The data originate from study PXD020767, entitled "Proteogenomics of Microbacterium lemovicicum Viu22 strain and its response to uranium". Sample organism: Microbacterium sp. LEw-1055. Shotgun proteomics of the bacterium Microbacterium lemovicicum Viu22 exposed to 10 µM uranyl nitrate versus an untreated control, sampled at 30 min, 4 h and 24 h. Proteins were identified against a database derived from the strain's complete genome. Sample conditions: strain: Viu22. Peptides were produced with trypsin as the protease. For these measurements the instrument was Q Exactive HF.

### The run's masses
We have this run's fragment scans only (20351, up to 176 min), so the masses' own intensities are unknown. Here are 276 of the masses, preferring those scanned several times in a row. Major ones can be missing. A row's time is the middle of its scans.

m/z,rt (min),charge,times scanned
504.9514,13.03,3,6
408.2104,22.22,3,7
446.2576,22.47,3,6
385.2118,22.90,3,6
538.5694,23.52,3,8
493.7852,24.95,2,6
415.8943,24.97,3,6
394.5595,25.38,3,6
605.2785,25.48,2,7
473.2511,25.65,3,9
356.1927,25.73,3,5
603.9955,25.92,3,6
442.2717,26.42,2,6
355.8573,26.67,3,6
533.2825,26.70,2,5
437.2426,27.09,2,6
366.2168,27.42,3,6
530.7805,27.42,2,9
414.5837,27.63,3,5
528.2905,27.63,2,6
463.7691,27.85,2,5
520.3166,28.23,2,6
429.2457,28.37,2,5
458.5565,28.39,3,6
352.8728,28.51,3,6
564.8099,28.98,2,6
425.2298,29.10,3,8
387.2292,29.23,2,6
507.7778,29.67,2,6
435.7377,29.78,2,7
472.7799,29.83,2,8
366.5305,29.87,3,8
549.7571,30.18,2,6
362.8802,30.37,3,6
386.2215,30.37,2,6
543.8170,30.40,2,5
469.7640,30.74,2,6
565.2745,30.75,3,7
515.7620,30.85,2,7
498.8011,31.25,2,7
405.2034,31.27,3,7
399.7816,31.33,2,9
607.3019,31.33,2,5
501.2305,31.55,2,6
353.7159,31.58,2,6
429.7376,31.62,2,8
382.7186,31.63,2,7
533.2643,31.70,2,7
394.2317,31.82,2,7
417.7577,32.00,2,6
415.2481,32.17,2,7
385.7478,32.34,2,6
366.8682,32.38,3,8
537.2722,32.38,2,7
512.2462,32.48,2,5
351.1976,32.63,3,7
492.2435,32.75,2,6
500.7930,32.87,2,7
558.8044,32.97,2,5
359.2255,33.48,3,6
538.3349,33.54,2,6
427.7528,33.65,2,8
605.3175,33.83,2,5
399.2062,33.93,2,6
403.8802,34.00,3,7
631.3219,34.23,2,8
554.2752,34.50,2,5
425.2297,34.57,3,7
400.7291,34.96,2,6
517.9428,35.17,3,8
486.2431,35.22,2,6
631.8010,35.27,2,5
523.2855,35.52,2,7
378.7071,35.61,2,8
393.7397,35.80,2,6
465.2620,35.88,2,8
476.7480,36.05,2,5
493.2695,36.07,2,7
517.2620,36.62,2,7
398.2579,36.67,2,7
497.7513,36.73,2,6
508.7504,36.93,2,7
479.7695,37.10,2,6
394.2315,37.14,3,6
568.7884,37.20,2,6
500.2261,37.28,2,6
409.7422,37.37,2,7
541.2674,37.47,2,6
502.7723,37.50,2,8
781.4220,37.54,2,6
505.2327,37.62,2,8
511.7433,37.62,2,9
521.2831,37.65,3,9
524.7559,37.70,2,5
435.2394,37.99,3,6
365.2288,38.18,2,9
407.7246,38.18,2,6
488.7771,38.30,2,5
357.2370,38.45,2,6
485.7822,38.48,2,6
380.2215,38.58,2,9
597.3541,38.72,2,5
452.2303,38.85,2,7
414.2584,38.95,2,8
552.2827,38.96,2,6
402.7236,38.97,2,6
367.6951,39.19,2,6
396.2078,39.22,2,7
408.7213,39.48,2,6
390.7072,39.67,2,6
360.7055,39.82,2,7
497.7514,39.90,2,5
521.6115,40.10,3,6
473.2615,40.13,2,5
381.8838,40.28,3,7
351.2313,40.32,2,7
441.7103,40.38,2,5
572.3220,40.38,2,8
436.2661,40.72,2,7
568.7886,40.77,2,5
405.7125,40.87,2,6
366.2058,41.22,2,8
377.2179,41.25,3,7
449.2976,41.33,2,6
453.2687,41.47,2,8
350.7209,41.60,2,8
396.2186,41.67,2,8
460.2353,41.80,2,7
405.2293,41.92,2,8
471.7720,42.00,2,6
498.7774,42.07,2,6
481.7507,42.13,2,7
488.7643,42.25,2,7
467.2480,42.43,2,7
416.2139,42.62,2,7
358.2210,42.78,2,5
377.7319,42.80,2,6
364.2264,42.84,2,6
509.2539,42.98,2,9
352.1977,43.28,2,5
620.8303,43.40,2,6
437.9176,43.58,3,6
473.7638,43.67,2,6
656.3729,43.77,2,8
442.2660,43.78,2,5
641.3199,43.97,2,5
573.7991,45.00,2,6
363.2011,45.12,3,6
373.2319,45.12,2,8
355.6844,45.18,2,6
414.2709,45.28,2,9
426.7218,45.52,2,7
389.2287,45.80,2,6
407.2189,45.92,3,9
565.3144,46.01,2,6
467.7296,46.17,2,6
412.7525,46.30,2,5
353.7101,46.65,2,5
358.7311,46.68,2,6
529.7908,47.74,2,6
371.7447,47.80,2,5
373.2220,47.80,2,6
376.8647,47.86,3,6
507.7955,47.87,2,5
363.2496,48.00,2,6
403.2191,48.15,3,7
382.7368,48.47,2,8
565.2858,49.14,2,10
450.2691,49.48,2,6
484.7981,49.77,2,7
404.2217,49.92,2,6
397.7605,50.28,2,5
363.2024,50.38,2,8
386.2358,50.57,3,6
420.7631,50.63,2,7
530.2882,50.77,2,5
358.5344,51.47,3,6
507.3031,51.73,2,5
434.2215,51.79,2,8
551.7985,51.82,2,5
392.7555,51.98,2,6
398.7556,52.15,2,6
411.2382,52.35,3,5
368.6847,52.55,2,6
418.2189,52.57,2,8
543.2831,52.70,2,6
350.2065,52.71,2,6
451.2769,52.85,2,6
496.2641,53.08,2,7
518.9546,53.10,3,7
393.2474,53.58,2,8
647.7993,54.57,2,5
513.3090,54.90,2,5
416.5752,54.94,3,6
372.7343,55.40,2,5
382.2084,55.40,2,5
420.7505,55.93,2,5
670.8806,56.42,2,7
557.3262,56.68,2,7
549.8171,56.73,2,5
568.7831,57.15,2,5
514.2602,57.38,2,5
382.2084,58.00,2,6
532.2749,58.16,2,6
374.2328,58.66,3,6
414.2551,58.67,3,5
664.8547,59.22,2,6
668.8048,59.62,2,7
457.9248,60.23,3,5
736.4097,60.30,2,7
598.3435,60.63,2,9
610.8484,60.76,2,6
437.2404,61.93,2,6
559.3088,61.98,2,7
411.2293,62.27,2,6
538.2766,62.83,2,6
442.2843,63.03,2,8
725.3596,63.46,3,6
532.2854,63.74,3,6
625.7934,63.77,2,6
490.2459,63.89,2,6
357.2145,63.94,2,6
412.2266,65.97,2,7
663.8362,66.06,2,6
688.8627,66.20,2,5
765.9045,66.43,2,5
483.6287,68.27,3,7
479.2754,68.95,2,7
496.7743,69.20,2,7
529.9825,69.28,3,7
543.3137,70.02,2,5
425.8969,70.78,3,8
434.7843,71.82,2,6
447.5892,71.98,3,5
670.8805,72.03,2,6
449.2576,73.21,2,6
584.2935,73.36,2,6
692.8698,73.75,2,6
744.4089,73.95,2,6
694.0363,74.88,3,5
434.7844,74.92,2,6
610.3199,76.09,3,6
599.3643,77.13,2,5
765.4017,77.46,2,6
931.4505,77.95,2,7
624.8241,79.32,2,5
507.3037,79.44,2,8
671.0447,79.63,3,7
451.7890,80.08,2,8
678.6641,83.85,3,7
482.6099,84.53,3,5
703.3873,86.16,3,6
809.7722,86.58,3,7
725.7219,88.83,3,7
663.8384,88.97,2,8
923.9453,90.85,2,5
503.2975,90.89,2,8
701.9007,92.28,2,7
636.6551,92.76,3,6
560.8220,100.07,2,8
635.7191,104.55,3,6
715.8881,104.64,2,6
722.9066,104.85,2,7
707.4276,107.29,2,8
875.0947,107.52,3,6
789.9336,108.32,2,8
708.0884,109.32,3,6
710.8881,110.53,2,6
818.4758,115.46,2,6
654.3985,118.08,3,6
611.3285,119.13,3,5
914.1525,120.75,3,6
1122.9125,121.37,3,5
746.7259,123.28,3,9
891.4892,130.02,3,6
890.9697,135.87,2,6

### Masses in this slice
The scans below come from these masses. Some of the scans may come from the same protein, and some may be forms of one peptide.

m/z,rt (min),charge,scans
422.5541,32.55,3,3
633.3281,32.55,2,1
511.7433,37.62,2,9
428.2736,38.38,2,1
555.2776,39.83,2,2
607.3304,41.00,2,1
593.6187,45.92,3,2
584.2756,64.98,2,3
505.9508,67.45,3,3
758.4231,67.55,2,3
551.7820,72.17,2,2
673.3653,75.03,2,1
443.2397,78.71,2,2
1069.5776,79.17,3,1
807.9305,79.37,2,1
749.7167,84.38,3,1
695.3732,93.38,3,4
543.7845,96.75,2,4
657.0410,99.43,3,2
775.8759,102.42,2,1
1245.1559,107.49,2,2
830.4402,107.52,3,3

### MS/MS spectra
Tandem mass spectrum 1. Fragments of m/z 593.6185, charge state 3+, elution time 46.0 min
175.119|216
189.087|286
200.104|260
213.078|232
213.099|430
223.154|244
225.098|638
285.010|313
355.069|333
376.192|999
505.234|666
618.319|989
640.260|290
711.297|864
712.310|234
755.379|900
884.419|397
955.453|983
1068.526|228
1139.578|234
Marked peaks:
ion	m/z
y4	376.192
y6	618.319
y9	955.453
y7	755.379
b7	711.297
y5	505.234
b2	225.098
y8	884.419
b6	640.260
internal-AQ	200.104
y11	1139.578
y10	1068.526
y1	175.119
Best match: HSESAQAIAEHLEGSGR (confidence 0.99)

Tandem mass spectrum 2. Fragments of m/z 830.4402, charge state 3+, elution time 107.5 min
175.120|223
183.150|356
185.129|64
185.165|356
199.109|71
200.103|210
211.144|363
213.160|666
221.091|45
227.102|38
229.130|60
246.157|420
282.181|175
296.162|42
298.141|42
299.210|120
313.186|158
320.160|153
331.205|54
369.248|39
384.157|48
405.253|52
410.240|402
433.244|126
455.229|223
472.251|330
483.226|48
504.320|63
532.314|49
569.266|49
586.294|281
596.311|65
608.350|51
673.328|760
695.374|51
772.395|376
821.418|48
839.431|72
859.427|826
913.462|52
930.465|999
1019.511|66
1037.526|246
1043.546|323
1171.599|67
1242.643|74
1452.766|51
Marked peaks:
ion	m/z
y9	930.465
y8	859.427
y6	673.328
b2	213.160
y2	246.157
internal-PLAQ	410.240
y7	772.395
internal-PL	211.144
internal-PL-CO	183.150
a2	185.165
y4	472.251
y10	1043.546
y5	586.294
b10	1037.526
y1	175.120
y4-NH3	455.229
internal-AQ	200.103
internal-PLA	282.181
internal-LAQ	313.186
internal-VGY	320.160
internal-LVGY	433.244
y12	1242.643
b8	839.431
internal-PT	199.109
y11	1171.599
b10-H2O	1019.511
internal-LA	185.129
a5	504.320
y2-NH3	229.130
b6	695.374
y14	1452.766
y5-NH3	569.266
b5	532.314
internal-VGYY	483.226
b8-H2O	821.418
internal-GYY	384.157
internal-GY	221.091
internal-PTP	296.162
internal-PEA	298.141
b4	369.248
internal-PE	227.102
Best match: VLVGYYGSPTPLAQLASVSNPEAR (confidence 0.99)

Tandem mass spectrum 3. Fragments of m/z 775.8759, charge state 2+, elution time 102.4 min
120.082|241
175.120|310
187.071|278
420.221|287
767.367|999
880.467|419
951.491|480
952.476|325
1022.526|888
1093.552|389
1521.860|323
Marked peaks:
ion	m/z
y7	767.367
y10	1022.526
y9	951.491
y8	880.467
y11	1093.552
y1	175.120
y4	420.221
internal-DA	187.071
F immonium	120.082
Best match: DGVDAAAALFAESTGR (confidence 0.90)

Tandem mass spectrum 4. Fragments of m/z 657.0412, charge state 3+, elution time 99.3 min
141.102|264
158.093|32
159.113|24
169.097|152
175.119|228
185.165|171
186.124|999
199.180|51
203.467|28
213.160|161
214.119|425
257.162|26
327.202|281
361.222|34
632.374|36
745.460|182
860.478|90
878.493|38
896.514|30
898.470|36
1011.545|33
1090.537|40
Marked peaks:
ion	m/z
a2	186.124
b2	214.119
b3	327.202
y1	175.119
y7	745.460
internal-VL-CO	185.165
internal-VL	213.160
y8	860.478
y10	1090.537
y16++	878.493
y6	632.374
y3	361.222
y1-NH3	158.093
y2-NH3	257.162
Best match: NVLVIIARDDDLSALSVR (confidence 0.90)

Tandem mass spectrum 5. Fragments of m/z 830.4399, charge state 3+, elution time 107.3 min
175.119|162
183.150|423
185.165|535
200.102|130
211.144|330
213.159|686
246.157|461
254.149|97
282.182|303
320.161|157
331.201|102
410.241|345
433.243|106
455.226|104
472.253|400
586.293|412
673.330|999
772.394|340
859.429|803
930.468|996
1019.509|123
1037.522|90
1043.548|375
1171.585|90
Same precursor as scan 2 and at about the same time. Recurring here: scan 2's y4, y5, y6, y7, y8, y9, y10 and y11.
Marked peaks:
ion	m/z
y6	673.330
y9	930.468
y8	859.429
b2	213.159
a2	185.165
y2	246.157
internal-PL-CO	183.150
y5	586.293
y4	472.253
y10	1043.548
internal-PLAQ	410.241
y7	772.394
internal-PL	211.144
internal-PLA	282.182
y1	175.119
internal-VGY	320.161
internal-AQ	200.102
b10-H2O	1019.509
internal-LVGY	433.243
y4-NH3	455.226
b10	1037.522
y11	1171.585
Best match: VLVGYYGSPTPLAQLASVSNPEAR (confidence 0.99)

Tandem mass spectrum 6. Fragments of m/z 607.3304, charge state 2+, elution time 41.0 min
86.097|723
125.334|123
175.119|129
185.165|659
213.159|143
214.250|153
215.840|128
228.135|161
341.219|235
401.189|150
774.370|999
Marked peaks:
ion	m/z
y8	774.370
L/I immonium	86.097
a2	185.165
b4	341.219
internal-VAG	228.135
b2	213.159
y1	175.119
Best match: LVAGVPSGTAGER (confidence 0.90)

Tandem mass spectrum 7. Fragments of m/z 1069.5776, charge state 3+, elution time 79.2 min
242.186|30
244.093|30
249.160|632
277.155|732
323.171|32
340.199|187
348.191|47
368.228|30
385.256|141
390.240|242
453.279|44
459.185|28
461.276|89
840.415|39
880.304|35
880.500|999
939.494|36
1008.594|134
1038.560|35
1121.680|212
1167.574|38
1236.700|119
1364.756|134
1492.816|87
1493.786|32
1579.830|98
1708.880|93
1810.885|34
Marked peaks:
ion	m/z
y8	880.500
b2	277.155
a2	249.160
b3	390.240
y10	1121.680
internal-PNK	340.199
y3	385.256
y13	1364.756
y9	1008.594
y11	1236.700
y16	1579.830
y17	1708.880
b4	461.276
y15	1492.816
internal-PNKL	453.279
y3-NH3	368.228
internal-KL	242.186
internal-GAD	244.093
Best match: YIIAPNKLSQGDVVESGAGADIKPGNNLPLR (confidence 0.90)

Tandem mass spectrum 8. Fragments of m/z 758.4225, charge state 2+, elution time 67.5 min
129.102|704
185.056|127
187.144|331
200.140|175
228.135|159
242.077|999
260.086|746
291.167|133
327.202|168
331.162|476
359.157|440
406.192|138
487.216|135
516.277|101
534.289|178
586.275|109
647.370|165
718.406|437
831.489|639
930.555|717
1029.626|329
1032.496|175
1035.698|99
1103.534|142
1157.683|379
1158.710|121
Marked peaks:
ion	m/z
b3-H2O	242.077
b3	260.086
y9	930.555
y1-H2O	129.102
y8	831.489
a4	331.162
b4	359.157
y7	718.406
y11	1157.683
y10	1029.626
y5	534.289
internal-VQ-CO	200.140
internal-VQV	327.202
y6	647.370
internal-VQ	228.135
y4	406.192
b5	487.216
y3	291.167
b2-H2O	185.056
b6	586.275
y5-H2O	516.277
Best match: DSGVQVVIALKDGSK (confidence 0.99)

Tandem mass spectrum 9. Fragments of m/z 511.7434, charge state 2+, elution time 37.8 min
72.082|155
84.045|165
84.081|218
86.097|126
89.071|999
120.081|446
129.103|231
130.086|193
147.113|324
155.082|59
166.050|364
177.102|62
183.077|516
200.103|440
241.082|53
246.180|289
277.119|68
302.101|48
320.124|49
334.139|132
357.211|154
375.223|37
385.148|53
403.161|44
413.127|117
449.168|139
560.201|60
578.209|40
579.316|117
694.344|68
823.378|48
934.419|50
Marked peaks:
ion	m/z
b2-NH3	183.077
F immonium	120.081
b2	200.103
y1	147.113
y2	246.180
y1-H2O	129.103
K-NH3 immonium	84.081
y1-NH3	130.086
E-H2O immonium	84.045
V immonium	72.082
y3-H2O	357.211
internal-EDGF	449.168
internal-GFE	334.139
y5	579.316
y6	694.344
internal-FE	277.119
y8-NH3	934.419
internal-DGF	320.124
internal-EDG	302.101
y7	823.378
y3	375.223
Best match: AQEDGFEVK (confidence 0.99)

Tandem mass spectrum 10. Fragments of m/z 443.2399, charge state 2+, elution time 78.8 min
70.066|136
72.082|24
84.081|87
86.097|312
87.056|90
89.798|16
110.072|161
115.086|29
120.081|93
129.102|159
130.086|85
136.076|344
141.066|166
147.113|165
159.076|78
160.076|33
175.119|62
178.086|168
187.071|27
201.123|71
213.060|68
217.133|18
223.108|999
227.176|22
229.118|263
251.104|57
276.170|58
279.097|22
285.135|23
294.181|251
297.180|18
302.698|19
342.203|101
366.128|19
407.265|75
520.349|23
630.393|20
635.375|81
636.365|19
Marked peaks:
ion	m/z
a2	223.108
Y immonium	136.076
L/I immonium	86.097
internal-DL	229.118
y2	294.181
y1	147.113
y1-H2O	129.102
internal-DLL	342.203
F immonium	120.081
K-NH3 immonium	84.081
y1-NH3	130.086
y5	635.375
y3	407.265
internal-DL-CO	201.123
y2-H2O	276.170
b2	251.104
y4	520.349
internal-YD	279.097
internal-LL	227.176
b3	366.128
Best match: SYDLLFK (confidence 0.99)

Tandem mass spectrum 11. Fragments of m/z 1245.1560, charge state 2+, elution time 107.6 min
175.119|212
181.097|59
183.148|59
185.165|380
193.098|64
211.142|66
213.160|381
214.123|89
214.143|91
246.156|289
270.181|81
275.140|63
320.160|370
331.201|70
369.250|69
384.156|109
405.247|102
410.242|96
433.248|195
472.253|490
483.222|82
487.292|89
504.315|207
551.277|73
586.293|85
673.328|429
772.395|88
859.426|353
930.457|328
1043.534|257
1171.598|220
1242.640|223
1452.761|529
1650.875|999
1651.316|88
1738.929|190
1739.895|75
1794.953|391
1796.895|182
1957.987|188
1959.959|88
The same neutral mass as scan 5, in a different charge state and at about the same time. Shared peaks include that scan's y4, y5, y6, y7, y8, y9, y10 and y11.
Marked peaks:
ion	m/z
y16	1650.875
y14	1452.761
y4	472.253
y6	673.328
y18	1794.953
b2	213.160
a2	185.165
internal-VGY	320.160
y8	859.426
y9	930.457
y2	246.156
y10	1043.534
y12	1242.640
y11	1171.598
y1	175.119
y19	1957.987
internal-GYY	384.156
internal-PLAQ	410.242
y7	772.395
y5	586.293
internal-VGYY	483.222
internal-LVG	270.181
b4	369.250
internal-PL	211.142
internal-PL-CO	183.148
Best match: VLVGYYGSPTPLAQLASVSNPEAR (confidence 0.99)

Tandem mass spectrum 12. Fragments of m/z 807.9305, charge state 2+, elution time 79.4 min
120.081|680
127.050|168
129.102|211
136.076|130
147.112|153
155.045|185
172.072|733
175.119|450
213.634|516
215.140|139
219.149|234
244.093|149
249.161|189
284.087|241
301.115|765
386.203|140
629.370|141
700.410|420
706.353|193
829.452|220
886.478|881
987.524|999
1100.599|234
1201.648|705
Marked peaks:
ion	m/z
y11	987.524
y10	886.478
b3	301.115
b2	172.072
y13	1201.648
y1	175.119
y8	700.410
b3-NH3	284.087
y12	1100.599
y9	829.452
b2-NH3	155.045
internal-NE	244.093
y7	629.370
internal-IT	215.140
Best match: GNEITLTGEAAAVAAAR (confidence 0.90)

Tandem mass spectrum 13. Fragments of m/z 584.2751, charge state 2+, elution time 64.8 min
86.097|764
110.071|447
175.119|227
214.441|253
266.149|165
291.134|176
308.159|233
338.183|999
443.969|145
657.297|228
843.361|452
Marked peaks:
ion	m/z
y2	338.183
L/I immonium	86.097
y7	843.361
b3-NH3	308.159
y5	657.297
y1	175.119
Best match: NPLGEGFDYR (confidence 0.90)

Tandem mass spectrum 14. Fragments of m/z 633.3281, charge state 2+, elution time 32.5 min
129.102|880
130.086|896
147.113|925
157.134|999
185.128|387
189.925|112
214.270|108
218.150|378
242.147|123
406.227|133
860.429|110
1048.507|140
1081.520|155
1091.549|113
Marked peaks:
ion	m/z
a2	157.134
y1	147.113
y1-NH3	130.086
y1-H2O	129.102
b2	185.128
y2	218.150
y10	1081.520
b10	1048.507
y4	406.227
b3	242.147
b8	860.429
Best match: LAGADRFETSAK (confidence 0.90)

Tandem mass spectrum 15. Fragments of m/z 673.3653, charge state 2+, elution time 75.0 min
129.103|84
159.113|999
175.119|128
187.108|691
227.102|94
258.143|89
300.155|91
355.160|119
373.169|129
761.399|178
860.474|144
Marked peaks:
ion	m/z
a2	159.113
b2	187.108
y7	761.399
y8	860.474
b4	373.169
b4-H2O	355.160
internal-PE	227.102
internal-ADI	300.155
b3	258.143
y1-H2O	129.103
Best match: SVADIVSPESLTK (confidence 0.90)

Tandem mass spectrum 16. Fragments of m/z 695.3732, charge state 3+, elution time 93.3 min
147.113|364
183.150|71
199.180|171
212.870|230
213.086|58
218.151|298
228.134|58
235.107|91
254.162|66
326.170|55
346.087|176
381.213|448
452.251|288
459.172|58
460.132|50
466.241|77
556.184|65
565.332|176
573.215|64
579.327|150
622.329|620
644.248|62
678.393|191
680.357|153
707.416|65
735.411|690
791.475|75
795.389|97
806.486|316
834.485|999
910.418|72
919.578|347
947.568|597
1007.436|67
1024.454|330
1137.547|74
Marked peaks:
ion	m/z
b8	834.485
b7	735.411
b6	622.329
b9	947.568
y3	381.213
y1	147.113
a9	919.578
y9	1024.454
a8	806.486
y2	218.151
y4	452.251
internal-PRPDLV	678.393
y5	565.332
internal-DDD	346.087
y6	680.357
internal-PRPDL	579.327
y7	795.389
internal-AY	235.107
internal-PRPD	466.241
y10	1137.547
y8	910.418
y9-NH3	1007.436
internal-PR	254.162
a7	707.416
internal-DDDL	459.172
internal-PD	213.086
internal-LN	228.134
internal-PDL	326.170
internal-NDDD	460.132
Best match: GVPRPDLVLLNDDDLAYAK (confidence 0.99)

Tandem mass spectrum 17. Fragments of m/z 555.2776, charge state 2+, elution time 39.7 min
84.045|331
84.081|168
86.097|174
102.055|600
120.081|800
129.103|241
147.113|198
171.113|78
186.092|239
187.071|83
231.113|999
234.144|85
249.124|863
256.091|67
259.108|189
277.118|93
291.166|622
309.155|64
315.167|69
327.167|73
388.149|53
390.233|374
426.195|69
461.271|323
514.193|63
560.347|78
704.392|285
Marked peaks:
ion	m/z
a2	249.124
F immonium	120.081
y3	291.166
a1	102.055
y4	390.233
E-H2O immonium	84.045
y5	461.271
y8	704.392
y1-H2O	129.103
y1	147.113
b2-H2O	259.108
K-NH3 immonium	84.081
b2	277.118
y2	234.144
internal-EG	187.071
internal-VA	171.113
internal-GSVA	315.167
b3-H2O	388.149
Best match: EFEGSVAVGSK (confidence 0.99)

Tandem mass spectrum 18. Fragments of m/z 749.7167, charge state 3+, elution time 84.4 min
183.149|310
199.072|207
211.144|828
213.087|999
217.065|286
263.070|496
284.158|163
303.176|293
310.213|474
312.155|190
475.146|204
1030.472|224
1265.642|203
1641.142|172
Marked peaks:
ion	m/z
b2	263.070
b2-CH4SO	199.072
b4	475.146
y12	1265.642
Best match: M(ox)DPDVPLVVSEVNPHAIAEAK (confidence 0.60); something else (confidence 0.40)

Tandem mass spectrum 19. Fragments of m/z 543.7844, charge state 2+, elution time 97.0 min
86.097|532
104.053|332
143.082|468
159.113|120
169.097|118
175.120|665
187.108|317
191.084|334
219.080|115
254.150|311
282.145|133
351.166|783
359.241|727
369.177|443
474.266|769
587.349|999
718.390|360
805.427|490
Marked peaks:
ion	m/z
y5	587.349
b4-H2O	351.166
y4	474.266
y3	359.241
y1	175.120
L/I immonium	86.097
y7	805.427
b4	369.177
y6	718.390
internal-SM-CO	191.084
M immonium	104.053
internal-VS	187.108
a3	254.150
b3	282.145
internal-VS-CO	159.113
internal-VS-H2O	169.097
internal-SM	219.080
Best match: (pyro)-QAVSMIDAIR (confidence 0.99)

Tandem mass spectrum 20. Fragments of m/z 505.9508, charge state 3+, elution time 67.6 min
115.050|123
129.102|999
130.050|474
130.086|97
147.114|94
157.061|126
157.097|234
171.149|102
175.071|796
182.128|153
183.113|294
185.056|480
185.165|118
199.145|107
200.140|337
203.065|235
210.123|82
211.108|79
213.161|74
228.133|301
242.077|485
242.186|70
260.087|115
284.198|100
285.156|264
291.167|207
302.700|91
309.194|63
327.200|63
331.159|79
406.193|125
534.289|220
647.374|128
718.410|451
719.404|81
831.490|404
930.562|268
The same neutral mass as scan 8, in a different charge state and at about the same time. Shared peaks include scan 8's b3, y3, y4, y5, y6, y7, y8 and y9.
Marked peaks:
ion	m/z
y1-H2O	129.102
a2	175.071
b3-H2O	242.077
b2-H2O	185.056
y7	718.410
y8	831.490
internal-VQ-CO	200.140
internal-VQ	228.133
y9	930.562
internal-GVQ	285.156
b2	203.065
internal-GV	157.097
y5	534.289
y3	291.167
y6	647.374
y4	406.193
internal-VI-CO	185.165
b3	260.087
internal-VV	199.145
internal-VV-CO	171.149
internal-VIA	284.198
y1-NH3	130.086
y1	147.114
internal-VI	213.161
internal-LK	242.186
Best match: DSGVQVVIALKDGSK (confidence 0.99)

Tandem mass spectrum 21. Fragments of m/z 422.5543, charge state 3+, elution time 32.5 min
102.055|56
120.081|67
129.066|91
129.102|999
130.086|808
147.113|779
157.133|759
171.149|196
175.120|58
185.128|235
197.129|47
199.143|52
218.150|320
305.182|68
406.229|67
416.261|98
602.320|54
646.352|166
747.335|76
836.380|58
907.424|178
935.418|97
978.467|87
Same neutral mass as scan 14, at another charge and at about the same time. Recurring here: scan 14's b2, y1, y2 and y4.
Marked peaks:
ion	m/z
y1-H2O	129.102
y1-NH3	130.086
y1	147.113
a2	157.133
y2	218.150
b2	185.128
internal-AG	129.066
y3	305.182
y4	406.229
F immonium	120.081
E immonium	102.055
Best match: LAGADRFETSAK (confidence 0.90)

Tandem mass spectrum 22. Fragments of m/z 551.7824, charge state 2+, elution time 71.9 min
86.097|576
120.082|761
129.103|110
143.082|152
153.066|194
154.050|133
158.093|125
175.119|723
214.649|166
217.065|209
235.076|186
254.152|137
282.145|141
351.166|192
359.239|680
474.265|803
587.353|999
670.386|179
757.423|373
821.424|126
Relative to scan 19, the neutral mass is about 16.00 Da heavier. The peaks in common include scan 19's b3, y1, y3, y4 and y5. Moved by the same mass: that scan's y7 to 821.424.
Marked peaks:
ion	m/z
y5	587.353
y4	474.265
y1	175.119
y3	359.239
L/I immonium	86.097
y7-CH4SO	757.423
internal-SM(ox)-H2O	217.065
b4-H2O	351.166
internal-SM(ox)	235.076
y6-CH4SO	670.386
b3	282.145
a3	254.152
y7	821.424
y1-NH3	158.093
Best match: (pyro)-QAVSM(ox)IDAIR (confidence 0.99)

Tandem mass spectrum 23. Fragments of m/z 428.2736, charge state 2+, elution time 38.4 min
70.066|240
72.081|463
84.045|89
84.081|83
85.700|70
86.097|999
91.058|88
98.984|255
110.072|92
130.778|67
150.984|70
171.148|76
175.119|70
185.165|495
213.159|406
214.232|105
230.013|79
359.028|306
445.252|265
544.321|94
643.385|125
Marked peaks:
ion	m/z
L/I immonium	86.097
a2	185.165
V immonium	72.081
b2	213.159
y5	445.252
y7	643.385
y6	544.321
y1	175.119
Best match: IVVVGAAAR (confidence 0.99)

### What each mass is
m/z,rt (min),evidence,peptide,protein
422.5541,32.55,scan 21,LAGADRFETSAK,-
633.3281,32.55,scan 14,LAGADRFETSAK,-
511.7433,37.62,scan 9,AQEDGFEVK,ilvC
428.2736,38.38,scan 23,IVVVGAAAR,-
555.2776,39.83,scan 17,EFEGSVAVGSK,-
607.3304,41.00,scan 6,LVAGVPSGTAGER,-
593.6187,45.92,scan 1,HSESAQAIAEHLEGSGR,-
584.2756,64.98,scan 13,NPLGEGFDYR,-
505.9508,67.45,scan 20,DSGVQVVIALKDGSK,ilvC
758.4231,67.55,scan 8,DSGVQVVIALKDGSK,ilvC
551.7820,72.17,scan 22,(pyro)-QAVSM(ox)IDAIR,-
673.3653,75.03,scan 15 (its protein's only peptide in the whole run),SVADIVSPESLTK,Fe-S cluster assembly protein HesB (A0A2T7WVX9) (rests on one peptide)
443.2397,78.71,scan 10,SYDLLFK,-
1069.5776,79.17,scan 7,YIIAPNKLSQGDVVESGAGADIKPGNNLPLR,-
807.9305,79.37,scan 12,GNEITLTGEAAAVAAAR,-
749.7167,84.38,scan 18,M(ox)DPDVPLVVSEVNPHAIAEAK (uncertain),-
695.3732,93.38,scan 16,GVPRPDLVLLNDDDLAYAK,-
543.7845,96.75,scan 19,(pyro)-QAVSMIDAIR,-
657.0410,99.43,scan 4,NVLVIIARDDDLSALSVR,-
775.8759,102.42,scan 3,DGVDAAAALFAESTGR,-
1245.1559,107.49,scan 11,VLVGYYGSPTPLAQLASVSNPEAR,-
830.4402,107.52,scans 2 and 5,VLVGYYGSPTPLAQLASVSNPEAR,-

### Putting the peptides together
- Scans 8, 9 and 20: 2 peptides of Ketol-acid reductoisomerase (NADP(+)) (ilvC, A0A147F7R1, Microbacterium testaceum). These scans cover residues 38-52 and 57-65 of its 341 residues.